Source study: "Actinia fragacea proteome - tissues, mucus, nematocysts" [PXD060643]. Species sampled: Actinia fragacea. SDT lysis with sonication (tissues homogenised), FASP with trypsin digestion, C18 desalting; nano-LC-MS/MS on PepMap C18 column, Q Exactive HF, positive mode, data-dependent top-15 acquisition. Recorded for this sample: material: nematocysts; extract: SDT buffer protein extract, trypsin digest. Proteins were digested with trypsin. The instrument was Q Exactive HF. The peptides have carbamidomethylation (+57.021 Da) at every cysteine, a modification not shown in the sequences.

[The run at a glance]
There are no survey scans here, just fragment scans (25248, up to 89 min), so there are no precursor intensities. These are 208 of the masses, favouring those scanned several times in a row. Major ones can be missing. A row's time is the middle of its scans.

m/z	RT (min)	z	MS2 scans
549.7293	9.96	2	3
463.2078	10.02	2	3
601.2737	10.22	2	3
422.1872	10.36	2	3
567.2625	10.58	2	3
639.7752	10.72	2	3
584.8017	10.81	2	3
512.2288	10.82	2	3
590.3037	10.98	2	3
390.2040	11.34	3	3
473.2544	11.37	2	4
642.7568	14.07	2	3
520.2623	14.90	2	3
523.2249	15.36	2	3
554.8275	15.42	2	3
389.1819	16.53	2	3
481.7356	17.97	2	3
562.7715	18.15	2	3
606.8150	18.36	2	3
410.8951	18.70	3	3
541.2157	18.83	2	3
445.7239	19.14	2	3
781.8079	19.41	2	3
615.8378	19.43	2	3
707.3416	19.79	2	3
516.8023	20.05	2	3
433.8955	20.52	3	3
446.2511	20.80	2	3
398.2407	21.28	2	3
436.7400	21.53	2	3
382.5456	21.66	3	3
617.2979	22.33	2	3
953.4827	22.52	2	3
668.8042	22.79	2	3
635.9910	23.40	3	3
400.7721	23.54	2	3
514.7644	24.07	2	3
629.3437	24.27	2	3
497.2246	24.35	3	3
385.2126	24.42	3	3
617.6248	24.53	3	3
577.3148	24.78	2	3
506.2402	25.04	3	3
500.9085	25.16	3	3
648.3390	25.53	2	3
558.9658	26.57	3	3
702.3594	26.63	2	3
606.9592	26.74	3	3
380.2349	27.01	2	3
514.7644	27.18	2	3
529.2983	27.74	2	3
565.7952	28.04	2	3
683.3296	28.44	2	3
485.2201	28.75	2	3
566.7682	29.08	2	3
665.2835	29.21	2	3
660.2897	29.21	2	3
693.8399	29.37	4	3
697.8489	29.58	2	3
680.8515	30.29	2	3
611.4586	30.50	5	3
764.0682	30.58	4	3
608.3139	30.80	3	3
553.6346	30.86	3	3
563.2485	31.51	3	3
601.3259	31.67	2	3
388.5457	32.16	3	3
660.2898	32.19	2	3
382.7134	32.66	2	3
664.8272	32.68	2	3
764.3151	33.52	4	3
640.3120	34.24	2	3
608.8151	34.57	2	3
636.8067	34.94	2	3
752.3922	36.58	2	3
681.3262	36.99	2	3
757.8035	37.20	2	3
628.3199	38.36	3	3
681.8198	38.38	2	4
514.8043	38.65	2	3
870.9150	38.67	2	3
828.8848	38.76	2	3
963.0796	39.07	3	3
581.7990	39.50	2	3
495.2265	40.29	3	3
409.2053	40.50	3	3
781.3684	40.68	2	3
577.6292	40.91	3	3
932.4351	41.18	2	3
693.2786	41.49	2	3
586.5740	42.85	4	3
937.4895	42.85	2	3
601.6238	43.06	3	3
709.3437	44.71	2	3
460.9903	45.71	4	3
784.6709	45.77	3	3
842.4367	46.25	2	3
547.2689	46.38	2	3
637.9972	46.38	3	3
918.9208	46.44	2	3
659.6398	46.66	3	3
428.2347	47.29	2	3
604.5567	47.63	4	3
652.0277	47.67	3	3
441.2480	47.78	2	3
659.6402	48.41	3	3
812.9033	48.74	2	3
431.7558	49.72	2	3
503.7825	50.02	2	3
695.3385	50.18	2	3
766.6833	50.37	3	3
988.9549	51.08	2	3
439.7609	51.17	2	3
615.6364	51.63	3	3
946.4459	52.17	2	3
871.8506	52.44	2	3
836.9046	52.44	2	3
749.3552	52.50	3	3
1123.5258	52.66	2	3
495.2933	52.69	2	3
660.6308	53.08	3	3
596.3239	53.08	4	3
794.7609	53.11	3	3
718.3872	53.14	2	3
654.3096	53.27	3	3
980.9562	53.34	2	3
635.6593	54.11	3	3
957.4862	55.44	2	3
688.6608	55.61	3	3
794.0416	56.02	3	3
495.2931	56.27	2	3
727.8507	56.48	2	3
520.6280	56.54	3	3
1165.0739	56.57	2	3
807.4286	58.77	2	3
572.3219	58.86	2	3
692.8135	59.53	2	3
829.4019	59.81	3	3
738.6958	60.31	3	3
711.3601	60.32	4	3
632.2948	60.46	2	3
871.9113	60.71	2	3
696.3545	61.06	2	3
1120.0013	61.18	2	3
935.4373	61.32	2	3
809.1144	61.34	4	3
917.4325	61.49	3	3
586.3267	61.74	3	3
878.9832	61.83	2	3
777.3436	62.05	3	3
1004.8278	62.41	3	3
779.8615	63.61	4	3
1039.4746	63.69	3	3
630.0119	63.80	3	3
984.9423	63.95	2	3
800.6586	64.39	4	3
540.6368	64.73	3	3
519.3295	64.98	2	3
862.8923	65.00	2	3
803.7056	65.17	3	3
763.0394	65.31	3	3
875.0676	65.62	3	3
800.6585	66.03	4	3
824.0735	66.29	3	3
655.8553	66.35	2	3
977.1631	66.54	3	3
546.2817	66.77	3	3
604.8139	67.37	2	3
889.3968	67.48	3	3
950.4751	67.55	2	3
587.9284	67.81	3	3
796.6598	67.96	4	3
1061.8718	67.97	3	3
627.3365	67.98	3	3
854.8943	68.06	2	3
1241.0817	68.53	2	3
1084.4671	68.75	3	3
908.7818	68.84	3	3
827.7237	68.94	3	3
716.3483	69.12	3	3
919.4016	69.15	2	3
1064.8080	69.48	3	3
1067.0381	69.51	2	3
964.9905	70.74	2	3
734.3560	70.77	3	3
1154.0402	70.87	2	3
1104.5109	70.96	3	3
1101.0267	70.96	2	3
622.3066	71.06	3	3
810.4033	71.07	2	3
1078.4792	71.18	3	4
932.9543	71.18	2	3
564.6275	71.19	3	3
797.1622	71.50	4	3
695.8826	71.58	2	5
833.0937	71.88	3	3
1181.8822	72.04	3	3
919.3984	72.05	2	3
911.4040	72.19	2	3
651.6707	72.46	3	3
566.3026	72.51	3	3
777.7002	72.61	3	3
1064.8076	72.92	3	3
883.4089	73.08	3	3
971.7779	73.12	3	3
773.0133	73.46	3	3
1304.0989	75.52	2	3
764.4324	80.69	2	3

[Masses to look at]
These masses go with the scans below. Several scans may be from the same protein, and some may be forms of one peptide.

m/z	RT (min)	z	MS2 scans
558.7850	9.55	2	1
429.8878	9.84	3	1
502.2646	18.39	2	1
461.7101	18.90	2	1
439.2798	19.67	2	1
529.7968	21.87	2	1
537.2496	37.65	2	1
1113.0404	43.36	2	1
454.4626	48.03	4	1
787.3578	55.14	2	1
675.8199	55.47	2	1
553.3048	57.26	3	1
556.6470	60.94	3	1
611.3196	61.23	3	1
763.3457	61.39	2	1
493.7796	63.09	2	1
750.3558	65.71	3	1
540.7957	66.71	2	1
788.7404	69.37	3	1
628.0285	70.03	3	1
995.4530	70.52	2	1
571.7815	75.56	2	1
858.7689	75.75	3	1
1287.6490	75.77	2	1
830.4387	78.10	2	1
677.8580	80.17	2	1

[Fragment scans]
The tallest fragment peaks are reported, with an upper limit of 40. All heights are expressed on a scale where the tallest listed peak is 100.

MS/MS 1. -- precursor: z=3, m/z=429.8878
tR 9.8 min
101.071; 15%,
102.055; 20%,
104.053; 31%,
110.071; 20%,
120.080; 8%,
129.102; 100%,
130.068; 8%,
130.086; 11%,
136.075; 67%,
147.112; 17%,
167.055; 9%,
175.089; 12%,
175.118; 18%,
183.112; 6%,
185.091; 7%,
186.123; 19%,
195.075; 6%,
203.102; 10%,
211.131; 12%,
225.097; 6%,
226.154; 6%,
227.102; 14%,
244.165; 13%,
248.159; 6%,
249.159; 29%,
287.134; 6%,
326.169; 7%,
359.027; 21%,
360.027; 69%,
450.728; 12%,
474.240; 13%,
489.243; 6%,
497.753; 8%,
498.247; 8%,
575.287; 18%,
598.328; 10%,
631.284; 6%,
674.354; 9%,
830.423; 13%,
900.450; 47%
Rank 1: MAGKPEVTNANR
Confidence: 90%
Interpreted peaks:
900.450 → y8
104.053 → immonium M
102.055 → immonium E
175.118 → y1
575.287 → y5
474.240 → y4
450.728 → y8^2
175.089 → a2
674.354 → y6
326.169 → int(PEV)
287.134 → int(TNA)

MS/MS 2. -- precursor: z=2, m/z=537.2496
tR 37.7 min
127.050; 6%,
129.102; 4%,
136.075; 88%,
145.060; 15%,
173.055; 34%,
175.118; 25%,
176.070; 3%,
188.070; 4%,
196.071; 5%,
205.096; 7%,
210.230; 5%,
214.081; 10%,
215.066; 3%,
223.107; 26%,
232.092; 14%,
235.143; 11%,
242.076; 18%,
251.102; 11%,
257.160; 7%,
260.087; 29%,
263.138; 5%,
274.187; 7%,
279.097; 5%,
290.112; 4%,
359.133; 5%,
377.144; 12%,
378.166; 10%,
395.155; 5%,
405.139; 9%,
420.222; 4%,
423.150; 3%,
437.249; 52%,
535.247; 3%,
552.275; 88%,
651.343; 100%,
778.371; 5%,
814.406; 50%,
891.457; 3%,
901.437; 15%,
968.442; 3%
Rank 1: DGSYVDYVR
Confidence: 99%
Interpreted peaks:
651.343 → y5
552.275 → y4
136.075 → immonium Y
437.249 → y3
814.406 → y6
173.055 → b2
260.087 → b3
223.107 → int(SY-28)
175.118 → y1
242.076 → b3-18
901.437 → y7
145.060 → a2
232.092 → a3
235.143 → int(YV-28)
251.102 → int(SY)
378.166 → int(YVD)
405.139 → b4-18
274.187 → y2
257.160 → y2-17
279.097 → int(DY)
263.138 → int(YV)
395.155 → a4
420.222 → y3-17
535.247 → y4-17
423.150 → b4

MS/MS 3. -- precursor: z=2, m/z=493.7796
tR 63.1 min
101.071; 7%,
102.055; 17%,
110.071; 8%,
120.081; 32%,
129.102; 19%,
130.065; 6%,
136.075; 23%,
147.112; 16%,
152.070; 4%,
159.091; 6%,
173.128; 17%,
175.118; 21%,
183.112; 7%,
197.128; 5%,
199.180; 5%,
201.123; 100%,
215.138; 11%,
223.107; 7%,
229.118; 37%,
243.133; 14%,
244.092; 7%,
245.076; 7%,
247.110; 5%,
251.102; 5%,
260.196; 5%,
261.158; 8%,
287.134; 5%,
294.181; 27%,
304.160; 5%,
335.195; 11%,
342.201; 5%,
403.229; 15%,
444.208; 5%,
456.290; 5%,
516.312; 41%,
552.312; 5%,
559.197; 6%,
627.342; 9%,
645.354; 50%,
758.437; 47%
Rank 1: DLLEIVER
Confidence: 95%
Interpreted peaks:
201.123 → a2
645.354 → y5
758.437 → y6
516.312 → y4
229.118 → b2
175.118 → y1
102.055 → immonium E
403.229 → y3
243.133 → int(LE)
215.138 → int(LE-28)
627.342 → y5-18
304.160 → y2
287.134 → y2-17
342.201 → b3

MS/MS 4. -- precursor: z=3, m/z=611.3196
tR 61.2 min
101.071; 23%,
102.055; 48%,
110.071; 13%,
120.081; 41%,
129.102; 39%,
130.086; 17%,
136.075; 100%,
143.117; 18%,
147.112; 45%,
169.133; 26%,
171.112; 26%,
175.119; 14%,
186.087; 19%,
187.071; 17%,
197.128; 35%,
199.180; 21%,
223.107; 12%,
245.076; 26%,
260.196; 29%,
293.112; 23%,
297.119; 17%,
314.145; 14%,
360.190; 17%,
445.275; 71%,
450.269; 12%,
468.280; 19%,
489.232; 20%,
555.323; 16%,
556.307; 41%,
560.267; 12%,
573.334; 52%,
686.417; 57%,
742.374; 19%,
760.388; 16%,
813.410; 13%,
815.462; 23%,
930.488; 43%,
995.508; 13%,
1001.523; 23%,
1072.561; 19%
Rank 1: IGTPVYEAADELQGQLK
Confidence: 99%
Interpreted peaks:
136.075 → immonium Y
445.275 → y4
686.417 → y6
573.334 → y5
102.055 → immonium E
147.112 → y1
930.488 → y8
556.307 → y5-17
129.102 → y1-18
197.128 → int(PV)
260.196 → y2
245.076 → int(DE)
169.133 → int(PV-28)
171.112 → b2
815.462 → y7
101.071 → immonium Q
1001.523 → y9
293.112 → int(YE)
489.232 → int(PVYE)
186.087 → int(QG)
468.280 → b5
742.374 → b7-18
1072.561 → y10
143.117 → a2
187.071 → int(AD)
360.190 → int(PVY)
130.086 → y1-17
760.388 → b7
314.145 → int(QGQ)
813.410 → b8-18
450.269 → b5-18
560.267 → int(PVYEA)

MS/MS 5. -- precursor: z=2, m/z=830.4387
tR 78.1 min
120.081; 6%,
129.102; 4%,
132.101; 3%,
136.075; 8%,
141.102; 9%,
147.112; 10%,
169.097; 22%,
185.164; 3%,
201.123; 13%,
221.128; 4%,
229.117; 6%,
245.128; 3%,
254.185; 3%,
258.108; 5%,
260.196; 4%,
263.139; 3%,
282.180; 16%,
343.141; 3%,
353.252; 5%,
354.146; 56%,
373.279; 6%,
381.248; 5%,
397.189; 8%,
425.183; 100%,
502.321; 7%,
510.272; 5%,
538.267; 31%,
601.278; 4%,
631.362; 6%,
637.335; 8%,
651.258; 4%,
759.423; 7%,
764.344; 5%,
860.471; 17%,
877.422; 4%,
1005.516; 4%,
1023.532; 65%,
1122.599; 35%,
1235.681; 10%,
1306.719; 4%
Rank 1: no reliable match

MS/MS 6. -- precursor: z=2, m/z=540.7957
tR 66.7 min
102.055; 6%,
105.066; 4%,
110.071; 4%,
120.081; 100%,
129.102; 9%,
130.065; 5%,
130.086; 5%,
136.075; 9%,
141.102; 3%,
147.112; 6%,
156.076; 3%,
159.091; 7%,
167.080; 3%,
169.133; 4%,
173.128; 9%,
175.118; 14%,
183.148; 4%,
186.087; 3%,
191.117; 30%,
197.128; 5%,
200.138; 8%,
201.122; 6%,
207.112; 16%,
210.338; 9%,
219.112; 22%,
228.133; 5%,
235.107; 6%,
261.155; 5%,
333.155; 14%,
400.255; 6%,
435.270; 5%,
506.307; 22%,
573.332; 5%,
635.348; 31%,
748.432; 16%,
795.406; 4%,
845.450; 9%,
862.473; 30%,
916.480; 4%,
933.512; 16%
Rank 1: FANLEAFLR
Confidence: 99%
Interpreted peaks:
120.081 → immonium F
635.348 → y5
191.117 → a2
862.473 → y7
506.307 → y4
219.112 → b2
933.512 → y8
748.432 → y6
175.118 → y1
333.155 → b3
845.450 → y7-17
200.138 → int(NL-28)
102.055 → immonium E
228.133 → int(NL)
435.270 → y3
916.480 → y8-17
186.087 → int(AN)

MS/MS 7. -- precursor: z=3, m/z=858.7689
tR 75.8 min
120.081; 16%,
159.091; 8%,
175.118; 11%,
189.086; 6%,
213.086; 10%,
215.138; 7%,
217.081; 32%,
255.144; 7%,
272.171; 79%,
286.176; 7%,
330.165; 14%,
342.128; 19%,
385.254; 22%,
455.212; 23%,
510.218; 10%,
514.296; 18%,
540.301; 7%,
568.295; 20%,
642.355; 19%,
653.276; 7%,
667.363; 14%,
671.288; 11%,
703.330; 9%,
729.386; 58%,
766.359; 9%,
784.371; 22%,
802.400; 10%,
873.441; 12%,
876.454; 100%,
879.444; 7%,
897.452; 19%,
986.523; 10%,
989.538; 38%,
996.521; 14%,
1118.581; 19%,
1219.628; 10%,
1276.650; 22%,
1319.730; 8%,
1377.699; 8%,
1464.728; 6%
Rank 1: GLAADQTEGLYIGDAILAVNGEDLR
Confidence: 60%
Not ruled out: anything else 40%
Interpreted peaks:
873.441 → y8
175.118 → y1
802.400 → y7
986.523 → y9
703.330 → y6

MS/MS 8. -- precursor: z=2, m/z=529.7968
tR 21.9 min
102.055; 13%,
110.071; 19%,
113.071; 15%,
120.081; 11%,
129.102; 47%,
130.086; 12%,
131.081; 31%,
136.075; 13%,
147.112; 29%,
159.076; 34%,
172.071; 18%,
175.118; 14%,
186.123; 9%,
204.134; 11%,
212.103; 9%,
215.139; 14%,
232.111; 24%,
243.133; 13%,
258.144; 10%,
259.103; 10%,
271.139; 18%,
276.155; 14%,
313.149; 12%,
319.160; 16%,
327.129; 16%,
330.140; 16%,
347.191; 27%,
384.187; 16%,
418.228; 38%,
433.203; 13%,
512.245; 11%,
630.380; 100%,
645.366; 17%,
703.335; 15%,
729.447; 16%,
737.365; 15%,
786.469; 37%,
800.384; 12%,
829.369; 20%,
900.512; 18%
Rank 1: ASNGVVLAAEK
Confidence: 99%
Interpreted peaks:
630.380 → y6
129.102 → y1-18
418.228 → y4
786.469 → y8
159.076 → b2
131.081 → a2
147.112 → y1
347.191 → y3
271.139 → int(NGV)
172.071 → int(NG)
900.512 → y9
729.447 → y7
330.140 → b4
276.155 → y2
102.055 → immonium E
130.086 → y1-17
258.144 → y2-18
259.103 → int(SNG)

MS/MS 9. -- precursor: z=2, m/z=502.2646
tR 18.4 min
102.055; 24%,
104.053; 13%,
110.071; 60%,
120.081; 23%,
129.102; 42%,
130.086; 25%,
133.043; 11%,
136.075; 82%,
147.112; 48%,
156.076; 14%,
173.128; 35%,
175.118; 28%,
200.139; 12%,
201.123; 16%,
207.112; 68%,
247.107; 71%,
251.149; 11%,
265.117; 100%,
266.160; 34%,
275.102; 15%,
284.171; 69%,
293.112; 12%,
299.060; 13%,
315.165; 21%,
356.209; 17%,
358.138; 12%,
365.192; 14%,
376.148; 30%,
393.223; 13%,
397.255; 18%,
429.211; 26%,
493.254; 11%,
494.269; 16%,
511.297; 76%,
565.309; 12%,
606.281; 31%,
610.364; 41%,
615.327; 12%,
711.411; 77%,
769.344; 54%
Rank 1: EYTVNIHK
Confidence: 99%
Interpreted peaks:
265.117 → a2
136.075 → immonium Y
711.411 → y6
511.297 → y4
284.171 → y2
110.071 → immonium H
147.112 → y1
129.102 → y1-18
610.364 → y5
173.128 → int(TV-28)
266.160 → y2-18
376.148 → b3-18
429.211 → b7^2
130.086 → y1-17
102.055 → a1
315.165 → int(TVN)
397.255 → y3
356.209 → y6^2
494.269 → y4-17
201.123 → int(TV)
275.102 → b2-18
365.192 → int(NIH)
293.112 → b2
493.254 → precursor-18^2
251.149 → int(IH)

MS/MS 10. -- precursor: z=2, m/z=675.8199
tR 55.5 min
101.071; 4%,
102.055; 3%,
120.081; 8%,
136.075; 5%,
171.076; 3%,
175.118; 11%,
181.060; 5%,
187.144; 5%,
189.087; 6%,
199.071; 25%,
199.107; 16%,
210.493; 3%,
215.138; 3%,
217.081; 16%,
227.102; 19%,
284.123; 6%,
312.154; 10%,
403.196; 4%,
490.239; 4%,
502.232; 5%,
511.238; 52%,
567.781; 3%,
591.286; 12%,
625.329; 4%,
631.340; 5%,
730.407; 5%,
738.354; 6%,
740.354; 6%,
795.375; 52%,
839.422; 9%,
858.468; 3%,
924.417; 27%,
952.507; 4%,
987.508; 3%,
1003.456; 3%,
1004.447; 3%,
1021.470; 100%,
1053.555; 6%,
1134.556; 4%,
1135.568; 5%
Rank 1: DTLPM(ox)M(ox)QVVER
Confidence: 55%
Not ruled out: anything else 45%
Interpreted peaks:
1021.470 → y8
511.238 → y8^2
924.417 → y7
199.071 → b2-18
217.081 → b2
175.118 → y1
312.154 → b3-18
189.087 → a2
502.232 → y8-18^2
187.144 → int(TL-28)
1135.568 → y9 M+1
1134.556 → y9
101.071 → immonium Q
102.055 → immonium E
215.138 → int(TL)
1004.447 → y8-17
567.781 → y9^2
1003.456 → y8-18

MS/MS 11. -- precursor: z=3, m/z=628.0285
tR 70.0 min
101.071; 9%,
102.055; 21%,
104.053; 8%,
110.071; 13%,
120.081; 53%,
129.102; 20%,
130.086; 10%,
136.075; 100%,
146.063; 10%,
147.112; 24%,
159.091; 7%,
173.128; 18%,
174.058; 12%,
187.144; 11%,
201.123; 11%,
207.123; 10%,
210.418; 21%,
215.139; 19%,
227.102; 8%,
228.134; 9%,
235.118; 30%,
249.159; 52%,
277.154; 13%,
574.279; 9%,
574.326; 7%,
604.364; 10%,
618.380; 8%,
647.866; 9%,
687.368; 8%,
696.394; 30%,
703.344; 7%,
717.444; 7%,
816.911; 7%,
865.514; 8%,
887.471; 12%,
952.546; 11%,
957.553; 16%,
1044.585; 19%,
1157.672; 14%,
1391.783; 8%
Rank 1: YLTIPHISPELSLSAIK
Confidence: 99%
Interpreted peaks:
136.075 → immonium Y
249.159 → a2
235.118 → int(PH)
696.394 → y13^2
147.112 → y1
102.055 → immonium E
129.102 → y1-18
215.139 → int(LT)
1044.585 → y10
957.553 → y9
1157.672 → y11
110.071 → immonium H
277.154 → b2
187.144 → int(LT-28)
201.123 → y4-17^2
130.086 → y1-17
207.123 → int(PH-28)
647.866 → y12^2
618.380 → y6
227.102 → int(PE)
1391.783 → y13

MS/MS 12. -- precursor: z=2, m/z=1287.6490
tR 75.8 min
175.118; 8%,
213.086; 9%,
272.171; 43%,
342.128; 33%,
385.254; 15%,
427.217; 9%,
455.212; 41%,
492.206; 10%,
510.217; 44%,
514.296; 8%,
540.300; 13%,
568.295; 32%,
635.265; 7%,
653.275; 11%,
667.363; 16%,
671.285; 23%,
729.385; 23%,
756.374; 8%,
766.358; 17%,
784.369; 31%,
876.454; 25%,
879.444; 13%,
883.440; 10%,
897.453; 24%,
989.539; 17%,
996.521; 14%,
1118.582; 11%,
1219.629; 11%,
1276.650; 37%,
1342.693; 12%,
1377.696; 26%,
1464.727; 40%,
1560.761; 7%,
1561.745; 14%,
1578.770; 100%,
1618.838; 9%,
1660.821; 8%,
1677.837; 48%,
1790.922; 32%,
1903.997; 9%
Rank 1: GLAADQTEGLYIGDAILAVNGEDLR
Confidence: 60%
Not ruled out: anything else 40%
Interpreted peaks:
1342.693 → y13
1618.838 → y15
175.118 → y1

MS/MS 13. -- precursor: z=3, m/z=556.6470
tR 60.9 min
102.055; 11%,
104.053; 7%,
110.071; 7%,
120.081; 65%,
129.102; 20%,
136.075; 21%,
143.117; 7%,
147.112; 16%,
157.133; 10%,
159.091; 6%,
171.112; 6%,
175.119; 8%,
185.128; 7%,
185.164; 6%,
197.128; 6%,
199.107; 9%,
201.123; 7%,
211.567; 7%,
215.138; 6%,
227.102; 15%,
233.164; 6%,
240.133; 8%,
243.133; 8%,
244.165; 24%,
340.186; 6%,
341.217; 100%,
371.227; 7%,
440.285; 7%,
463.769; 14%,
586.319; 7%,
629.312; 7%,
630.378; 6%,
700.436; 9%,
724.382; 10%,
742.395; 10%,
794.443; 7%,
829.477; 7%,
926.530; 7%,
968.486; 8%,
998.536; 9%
Rank 1: EKLEELPQ(deam)IFVPPK
Confidence: 99%
Interpreted peaks:
341.217 → y3
120.081 → immonium F
244.165 → y2
129.102 → y1-18
147.112 → y1
227.102 → int(PQ(deam))
463.769 → y8^2
102.055 → a1
724.382 → b6-18
742.395 → b6
199.107 → int(PQ(deam)-28)
700.436 → y6
968.486 → b8
243.133 → int(LE)
240.133 → b2-18
371.227 → b3
829.477 → y7
440.285 → y4
629.312 → b5
586.319 → int(PQ(deam)IFV)
926.530 → y8
340.186 → int(ELP)
215.138 → int(LE-28)
197.128 → int(VP)
171.112 → y3^2

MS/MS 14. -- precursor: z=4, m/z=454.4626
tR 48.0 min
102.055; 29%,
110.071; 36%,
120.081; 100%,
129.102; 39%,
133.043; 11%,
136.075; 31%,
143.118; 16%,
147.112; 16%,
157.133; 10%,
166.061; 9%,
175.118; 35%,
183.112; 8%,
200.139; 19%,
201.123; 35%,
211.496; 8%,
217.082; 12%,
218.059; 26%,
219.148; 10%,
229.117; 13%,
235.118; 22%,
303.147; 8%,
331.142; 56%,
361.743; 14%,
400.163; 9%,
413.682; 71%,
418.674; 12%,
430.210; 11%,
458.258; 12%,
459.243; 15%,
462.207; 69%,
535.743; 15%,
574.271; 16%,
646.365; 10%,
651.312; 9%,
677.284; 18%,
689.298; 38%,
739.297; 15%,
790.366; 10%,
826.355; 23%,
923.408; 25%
Rank 1: CGLVSEVFPHDDFHR
Confidence: 99%
Interpreted peaks:
120.081 → immonium F
413.682 → y6^2
462.207 → y7^2
331.142 → b3
689.298 → y5
110.071 → immonium H
175.118 → y1
201.123 → int(EV-28)
102.055 → immonium E
218.059 → b2
923.408 → y7
826.355 → y6
235.118 → int(PH)
574.271 → y4
459.243 → y3
535.743 → y8^2
229.117 → int(EV)
217.082 → int(SE)
133.043 → a1
430.210 → b4
400.163 → int(DFH)
303.147 → a3

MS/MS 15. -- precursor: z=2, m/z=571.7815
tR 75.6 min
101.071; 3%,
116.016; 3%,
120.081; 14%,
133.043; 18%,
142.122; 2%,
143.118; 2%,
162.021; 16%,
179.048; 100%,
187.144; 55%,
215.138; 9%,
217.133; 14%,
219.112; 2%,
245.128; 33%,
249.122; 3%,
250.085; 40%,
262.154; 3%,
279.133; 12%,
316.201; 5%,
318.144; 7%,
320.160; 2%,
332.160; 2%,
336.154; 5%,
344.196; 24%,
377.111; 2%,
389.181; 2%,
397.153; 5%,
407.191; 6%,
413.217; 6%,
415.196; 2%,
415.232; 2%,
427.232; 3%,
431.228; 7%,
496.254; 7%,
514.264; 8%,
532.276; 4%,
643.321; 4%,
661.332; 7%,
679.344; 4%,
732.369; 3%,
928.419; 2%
Rank 1: unknown

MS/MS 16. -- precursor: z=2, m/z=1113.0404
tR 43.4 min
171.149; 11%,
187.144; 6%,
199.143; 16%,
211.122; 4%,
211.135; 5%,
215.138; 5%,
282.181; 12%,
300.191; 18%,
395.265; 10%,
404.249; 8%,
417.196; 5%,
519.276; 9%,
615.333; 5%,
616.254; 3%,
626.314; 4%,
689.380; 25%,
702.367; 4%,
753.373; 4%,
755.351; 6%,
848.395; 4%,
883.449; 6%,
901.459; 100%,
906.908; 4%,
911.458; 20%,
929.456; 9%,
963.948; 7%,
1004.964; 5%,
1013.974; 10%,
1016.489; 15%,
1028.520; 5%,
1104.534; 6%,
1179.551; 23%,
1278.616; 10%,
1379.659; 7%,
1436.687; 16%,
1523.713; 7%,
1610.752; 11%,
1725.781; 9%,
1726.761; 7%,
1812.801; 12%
Rank 1: VVTLSDSSGTVYDPDGIDKEK
Confidence: 99%
Interpreted peaks:
901.459 → y8
689.380 → y6
1179.551 → y10
300.191 → b3
1436.687 → y13
199.143 → b2
1016.489 → y9
282.181 → b3-18
1812.801 → y17
171.149 → a2
1610.752 → y15
1013.974 → y19^2
395.265 → b4-18
1278.616 → y11
929.456 → b10-18
519.276 → y4
1725.781 → y16
404.249 → y3
1523.713 → y14
1379.659 → y12
187.144 → int(TL-28)
1104.534 → precursor-17^2
883.449 → y8-18
215.138 → int(TL)
417.196 → int(TLSD)
1028.520 → b11-18
1004.964 → y19-18^2
615.333 → b6
906.908 → y17^2
626.314 → int(PDGIDK)
702.367 → b7

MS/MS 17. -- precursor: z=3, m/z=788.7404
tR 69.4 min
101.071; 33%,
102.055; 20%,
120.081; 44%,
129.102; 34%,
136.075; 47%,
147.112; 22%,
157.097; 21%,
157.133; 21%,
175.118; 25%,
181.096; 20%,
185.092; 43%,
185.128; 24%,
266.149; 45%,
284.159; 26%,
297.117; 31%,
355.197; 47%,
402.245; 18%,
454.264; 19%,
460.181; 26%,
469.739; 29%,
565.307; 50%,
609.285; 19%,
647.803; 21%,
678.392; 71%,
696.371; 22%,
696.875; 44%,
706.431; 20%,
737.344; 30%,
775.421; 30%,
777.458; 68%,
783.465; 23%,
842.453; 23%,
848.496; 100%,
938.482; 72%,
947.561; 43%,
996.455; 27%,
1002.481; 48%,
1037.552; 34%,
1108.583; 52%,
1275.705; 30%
Rank 1: no peptide assigned

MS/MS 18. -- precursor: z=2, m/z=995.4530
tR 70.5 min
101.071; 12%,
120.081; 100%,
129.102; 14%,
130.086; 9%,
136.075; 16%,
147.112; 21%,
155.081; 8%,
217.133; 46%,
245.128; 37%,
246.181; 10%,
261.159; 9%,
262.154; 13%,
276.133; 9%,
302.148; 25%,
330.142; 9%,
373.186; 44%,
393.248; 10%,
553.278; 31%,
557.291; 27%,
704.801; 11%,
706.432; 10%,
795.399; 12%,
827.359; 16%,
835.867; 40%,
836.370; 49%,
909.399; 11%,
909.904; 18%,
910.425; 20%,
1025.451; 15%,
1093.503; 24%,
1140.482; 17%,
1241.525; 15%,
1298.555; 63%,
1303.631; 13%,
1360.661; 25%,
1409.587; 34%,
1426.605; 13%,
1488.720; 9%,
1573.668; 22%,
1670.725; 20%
Rank 1: ATFPFQGTDDDEICFVK
Confidence: 99%
Interpreted peaks:
120.081 → immonium F
1298.555 → y11
836.370 → y14^2 M+1
217.133 → int(FP-28)
373.186 → int(PFQ)
835.867 → y14^2
245.128 → int(FP)
1409.587 → y12-17
553.278 → y4
302.148 → b3-18
1573.668 → y13
147.112 → y1
1670.725 → y14
910.425 → y7
909.904 → y15^2 M+1
1140.482 → y9
827.359 → y14-17^2
1025.451 → y8
1241.525 → y10
129.102 → y1-18
1426.605 → y12
101.071 → immonium Q
795.399 → y6
704.801 → y12-18^2
909.399 → y15^2
246.181 → y2
393.248 → y3
276.133 → int(FQ)
130.086 → y1-17
155.081 → b2-18

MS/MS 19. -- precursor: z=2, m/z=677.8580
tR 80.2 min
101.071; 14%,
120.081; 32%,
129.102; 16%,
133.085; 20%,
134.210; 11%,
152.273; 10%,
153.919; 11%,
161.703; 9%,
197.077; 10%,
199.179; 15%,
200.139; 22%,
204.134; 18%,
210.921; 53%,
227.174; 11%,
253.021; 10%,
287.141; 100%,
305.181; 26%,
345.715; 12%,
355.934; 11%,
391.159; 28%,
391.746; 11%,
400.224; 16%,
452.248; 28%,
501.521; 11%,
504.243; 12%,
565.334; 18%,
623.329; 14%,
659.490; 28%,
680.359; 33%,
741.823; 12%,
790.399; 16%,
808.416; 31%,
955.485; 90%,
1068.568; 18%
Rank 1: (ac)-MLLFQDIFTGK
Confidence: 99%
Interpreted peaks:
287.141 → b2
955.485 → y8
680.359 → y6
120.081 → immonium F
808.416 → y7
391.159 → int(FQD)
452.248 → y4
305.181 → y3
565.334 → y5
204.134 → y2
1068.568 → y9
400.224 → b3
790.399 → y7-18
129.102 → y1-18
199.179 → int(LL-28)
101.071 → immonium Q
504.243 → int(LFQD)
227.174 → int(LL)

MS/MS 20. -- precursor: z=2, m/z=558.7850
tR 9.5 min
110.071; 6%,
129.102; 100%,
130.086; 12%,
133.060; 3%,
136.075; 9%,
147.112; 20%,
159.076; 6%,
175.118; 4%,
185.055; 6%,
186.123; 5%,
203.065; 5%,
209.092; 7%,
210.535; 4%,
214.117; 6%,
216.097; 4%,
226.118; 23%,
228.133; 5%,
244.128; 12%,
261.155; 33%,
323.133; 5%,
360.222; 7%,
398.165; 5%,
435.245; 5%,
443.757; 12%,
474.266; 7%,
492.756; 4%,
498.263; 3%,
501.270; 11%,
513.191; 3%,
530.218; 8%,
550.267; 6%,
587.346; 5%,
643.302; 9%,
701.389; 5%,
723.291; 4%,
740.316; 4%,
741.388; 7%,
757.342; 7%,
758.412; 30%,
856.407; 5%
Rank 1: DDKGNINVNK
Confidence: 99%
Interpreted peaks:
129.102 → y1-18
261.155 → y2
758.412 → y7
147.112 → y1
244.128 → y2-17
443.757 → y8^2
130.086 → y1-17
501.270 → y9^2
643.302 → b6
530.218 → b5
741.388 → y7-17
474.266 → y4
360.222 → y3
757.342 → b7
214.117 → int(NV)
550.267 → precursor-17^2
856.407 → b8
203.065 → a2
435.245 → y8-17^2
398.165 → b4-18
701.389 → y6
186.123 → int(KG)
587.346 → y5
228.133 → int(NI)
492.756 → y9-17^2
740.316 → b7-17
513.191 → b5-17

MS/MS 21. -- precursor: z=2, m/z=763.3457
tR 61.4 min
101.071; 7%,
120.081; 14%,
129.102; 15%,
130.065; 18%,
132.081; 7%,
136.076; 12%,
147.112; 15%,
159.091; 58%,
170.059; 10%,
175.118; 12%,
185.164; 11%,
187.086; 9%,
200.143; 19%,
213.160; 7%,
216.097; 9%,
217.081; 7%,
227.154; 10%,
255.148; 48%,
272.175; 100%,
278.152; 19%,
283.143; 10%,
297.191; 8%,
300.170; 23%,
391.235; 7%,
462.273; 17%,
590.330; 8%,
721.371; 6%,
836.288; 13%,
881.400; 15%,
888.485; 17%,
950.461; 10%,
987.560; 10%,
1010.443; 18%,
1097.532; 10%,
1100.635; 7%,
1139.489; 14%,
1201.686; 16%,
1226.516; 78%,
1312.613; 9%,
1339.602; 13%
Rank 1: WLSEECMQAIMK
Confidence: 99%
Interpreted peaks:
272.175 → a2
1226.516 → y10
159.091 → immonium W
300.170 → b2
278.152 → y2
1010.443 → y8
462.273 → y4
881.400 → y7
147.112 → y1
129.102 → y1-18
1139.489 → y9
1339.602 → y11
590.330 → y5
217.081 → int(SE)
391.235 → y3
101.071 → immonium Q
721.371 → y6

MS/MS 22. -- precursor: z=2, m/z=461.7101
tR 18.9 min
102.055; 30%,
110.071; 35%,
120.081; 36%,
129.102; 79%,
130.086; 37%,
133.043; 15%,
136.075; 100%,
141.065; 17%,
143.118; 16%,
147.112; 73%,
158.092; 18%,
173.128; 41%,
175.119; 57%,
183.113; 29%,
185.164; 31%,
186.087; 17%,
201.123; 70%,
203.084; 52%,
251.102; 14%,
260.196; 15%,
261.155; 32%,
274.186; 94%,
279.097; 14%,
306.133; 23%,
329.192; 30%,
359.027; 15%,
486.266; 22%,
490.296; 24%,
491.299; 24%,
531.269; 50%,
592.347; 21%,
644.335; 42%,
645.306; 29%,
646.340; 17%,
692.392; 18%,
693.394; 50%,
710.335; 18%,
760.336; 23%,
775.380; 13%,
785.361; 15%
Rank 1: M(ox)MGTPDVR
Confidence: 90%
Not ruled out: MM(ox)GTPDVR 5%
Too few site-determining ions to place the modification firmly.
Interpreted peaks, assuming the first:
274.186 → y2
175.119 → y1
644.335 → y6
486.266 → y4
158.092 → y1-17
775.380 → y7

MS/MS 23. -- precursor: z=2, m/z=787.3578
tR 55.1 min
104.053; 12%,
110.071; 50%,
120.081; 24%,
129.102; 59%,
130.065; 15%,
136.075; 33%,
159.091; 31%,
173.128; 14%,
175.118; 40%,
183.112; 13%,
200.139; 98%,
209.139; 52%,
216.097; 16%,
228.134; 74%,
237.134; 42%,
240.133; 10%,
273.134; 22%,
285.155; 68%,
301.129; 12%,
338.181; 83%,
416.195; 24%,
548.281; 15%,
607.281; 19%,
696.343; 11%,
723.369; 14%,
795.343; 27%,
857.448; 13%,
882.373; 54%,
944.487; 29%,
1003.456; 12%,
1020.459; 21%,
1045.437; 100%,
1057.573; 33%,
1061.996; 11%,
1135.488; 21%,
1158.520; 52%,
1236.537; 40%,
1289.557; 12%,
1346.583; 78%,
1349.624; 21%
Rank 1: NIGMIYSGMGPDYR
Confidence: 99%
Interpreted peaks:
1045.437 → y9
200.139 → a2
338.181 → y2
1346.583 → y12
228.134 → b2
285.155 → b3
882.373 → y8
1158.520 → y10
175.118 → y1
1236.537 → b12
136.075 → immonium Y
795.343 → y7
416.195 → b4
607.281 → y5
104.053 → immonium M
1289.557 → y11

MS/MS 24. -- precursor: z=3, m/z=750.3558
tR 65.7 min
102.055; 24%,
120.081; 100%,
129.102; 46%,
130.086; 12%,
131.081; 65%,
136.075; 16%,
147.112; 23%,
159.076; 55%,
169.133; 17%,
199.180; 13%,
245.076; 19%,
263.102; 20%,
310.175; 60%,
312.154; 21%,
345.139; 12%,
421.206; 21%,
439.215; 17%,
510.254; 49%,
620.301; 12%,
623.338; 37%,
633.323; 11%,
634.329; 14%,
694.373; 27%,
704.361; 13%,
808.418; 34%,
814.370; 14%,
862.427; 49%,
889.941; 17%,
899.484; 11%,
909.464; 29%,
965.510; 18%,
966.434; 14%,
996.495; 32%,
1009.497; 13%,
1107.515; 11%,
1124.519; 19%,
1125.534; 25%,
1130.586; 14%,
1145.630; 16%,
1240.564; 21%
Rank 1: unassigned

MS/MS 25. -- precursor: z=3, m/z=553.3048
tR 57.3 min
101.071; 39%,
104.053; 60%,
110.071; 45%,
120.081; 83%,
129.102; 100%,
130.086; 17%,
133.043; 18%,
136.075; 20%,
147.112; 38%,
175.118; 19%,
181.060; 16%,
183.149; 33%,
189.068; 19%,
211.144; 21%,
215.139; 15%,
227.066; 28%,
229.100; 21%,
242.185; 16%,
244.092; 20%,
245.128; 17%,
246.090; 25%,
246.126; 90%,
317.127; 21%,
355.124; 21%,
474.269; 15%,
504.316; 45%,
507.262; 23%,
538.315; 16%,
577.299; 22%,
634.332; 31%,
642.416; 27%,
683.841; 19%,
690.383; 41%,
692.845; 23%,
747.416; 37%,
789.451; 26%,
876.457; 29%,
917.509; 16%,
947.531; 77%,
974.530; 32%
Rank 1: EDQPLKPGAAFPFIK
Confidence: 90%
Interpreted peaks:
129.102 → y1-18
120.081 → immonium F
947.531 → y9
504.316 → y4
101.071 → immonium Q
147.112 → y1
227.066 → b2-18
355.124 → b3-18
130.086 → y1-17
538.315 → y10^2
242.185 → y2-18
474.269 → y9^2

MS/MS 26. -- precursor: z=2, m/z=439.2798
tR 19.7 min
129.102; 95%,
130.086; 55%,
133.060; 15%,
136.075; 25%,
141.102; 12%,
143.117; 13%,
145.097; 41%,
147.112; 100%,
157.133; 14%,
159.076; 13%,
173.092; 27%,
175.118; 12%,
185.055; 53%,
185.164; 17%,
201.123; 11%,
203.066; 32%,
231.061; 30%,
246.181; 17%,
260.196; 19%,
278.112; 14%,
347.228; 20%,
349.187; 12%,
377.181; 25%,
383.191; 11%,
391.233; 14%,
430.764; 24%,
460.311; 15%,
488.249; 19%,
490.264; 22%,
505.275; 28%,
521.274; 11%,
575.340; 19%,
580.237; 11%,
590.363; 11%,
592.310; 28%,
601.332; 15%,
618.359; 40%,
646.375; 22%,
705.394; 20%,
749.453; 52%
Rank 1: KATGFLLK
Confidence: 60%
Not ruled out: KTM(ox)KLLK 15%; anything else 25%
More than one peptide fits the precursor and some of the fragments.
Interpreted peaks, assuming the first:
147.112 → y1
129.102 → y1-18
130.086 → y1-17
749.453 → y7
618.359 → b6
505.275 → b5
377.181 → int(ATGF)
430.764 → precursor-17^2
488.249 → b5-17
260.196 → y2
601.332 → b6-17
590.363 → a6

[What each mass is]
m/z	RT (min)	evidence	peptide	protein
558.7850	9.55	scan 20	DDKGNINVNK	Glutamate dehydrogenase (A0A6P8IH17)
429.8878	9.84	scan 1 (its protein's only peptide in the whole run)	MAGKPEVTNANR	Inactive rhomboid protein 1-like isoform X1 (A0A6P8HNC9) (rests on one peptide)
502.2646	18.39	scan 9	EYTVNIHK	Large ribosomal subunit protein eL31 (A0A6P8J5Y1)
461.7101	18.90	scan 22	M(ox)MGTPDVR (site uncertain)	Large ribosomal subunit protein eL31 (A0A6P8J5Y1)
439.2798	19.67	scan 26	KATGFLLK (uncertain)	-
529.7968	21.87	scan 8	ASNGVVLAAEK	Proteasome subunit alpha type (A0A6P8I685)
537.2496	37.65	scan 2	DGSYVDYVR	Glutamate dehydrogenase (A0A6P8IH17)
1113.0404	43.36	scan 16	VVTLSDSSGTVYDPDGIDKEK	Glutamate dehydrogenase (A0A6P8IH17)
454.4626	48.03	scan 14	CGLVSEVFPHDDFHR	Enoyl-CoA delta isomerase 2, mitochondrial-like (A0A6P8IT68)
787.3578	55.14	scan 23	NIGMIYSGMGPDYR	Proteasome subunit alpha type (A0A6P8I685)
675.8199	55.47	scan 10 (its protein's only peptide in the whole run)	DTLPM(ox)M(ox)QVVER (uncertain)	Multiple inositol polyphosphate phosphatase 1 (A0A6P8HPZ8), if the peptide is right (rests on one peptide)
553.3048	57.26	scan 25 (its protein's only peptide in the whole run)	EDQPLKPGAAFPFIK	Cytosolic 5'-nucleotidase 1A-like (A0A6P8IRS7) (rests on one peptide)
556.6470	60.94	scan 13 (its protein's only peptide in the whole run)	EKLEELPQ(deam)IFVPPK	Dynactin subunit 1-like (A0A6P8IKZ8) (rests on one peptide)
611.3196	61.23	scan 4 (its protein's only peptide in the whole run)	IGTPVYEAADELQGQLK	Glutathione hydrolase 1 proenzyme-like (A0A6P8I069) (rests on one peptide)
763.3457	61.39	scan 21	WLSEECMQAIMK	Enoyl-CoA delta isomerase 2, mitochondrial-like (A0A6P8IT68)
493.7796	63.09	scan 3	DLLEIVER	Nuclear pore complex protein Nup205-like (A0A6P8H800)
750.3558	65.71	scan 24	unlabelled	-
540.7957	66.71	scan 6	FANLEAFLR	Rho guanine nucleotide exchange factor 7-like isoform X1 (A0A6P8IPT7)
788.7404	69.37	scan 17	unlabelled	-
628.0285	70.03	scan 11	YLTIPHISPELSLSAIK	Nuclear pore complex protein Nup205-like (A0A6P8H800)
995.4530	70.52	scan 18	ATFPFQGTDDDEICFVK	Rho guanine nucleotide exchange factor 7-like isoform X1 (A0A6P8IPT7)
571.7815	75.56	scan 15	unlabelled	-
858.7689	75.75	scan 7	GLAADQTEGLYIGDAILAVNGEDLR (uncertain)	Beta-1-syntrophin-like (A0A6P8HVR7), if the peptide is right
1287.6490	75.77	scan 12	GLAADQTEGLYIGDAILAVNGEDLR (uncertain)	Beta-1-syntrophin-like (A0A6P8HVR7), if the peptide is right
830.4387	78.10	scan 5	unlabelled	-
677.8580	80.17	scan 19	(ac)-MLLFQDIFTGK	Translationally-controlled tumor protein homolog (A0A6P8HQX1)

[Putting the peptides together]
- Scans 2, 16 and 20: 3 peptides of Glutamate dehydrogenase (LOC116301251, A0A6P8IH17, Actinia tenebrosa). These scans cover residues 110-119, 299-319 and 462-470 of its 490 residues.
- Scans 3 and 11: 2 peptides of Nuclear pore complex protein Nup205-like (LOC116288898, A0A6P8H800, Actinia tenebrosa). These scans cover residues 14-21 and 904-920 of its 2063 residues.
- Scans 6 and 18: 2 peptides of Rho guanine nucleotide exchange factor 7-like isoform X1 (LOC116303476, A0A6P8IPT7, Actinia tenebrosa). These scans cover residues 67-75 and 163-179 of its 867 residues.
- Scans 8 and 23: 2 peptides of Proteasome subunit alpha type (LOC116299572, A0A6P8I685, Actinia tenebrosa). These scans cover residues 39-49 and 70-83 of its 234 residues.
- Scans 9 and 22: 2 peptides of Large ribosomal subunit protein eL31 (LOC116308784, A0A6P8J5Y1, Actinia tenebrosa). These scans cover residues 21-28 and 53-60 of its 123 residues.
- Scans 14 and 21: 2 peptides of Enoyl-CoA delta isomerase 2, mitochondrial-like (LOC116303967, A0A6P8IT68, Actinia tenebrosa). These scans cover residues 316-330 and 377-388 of its 395 residues.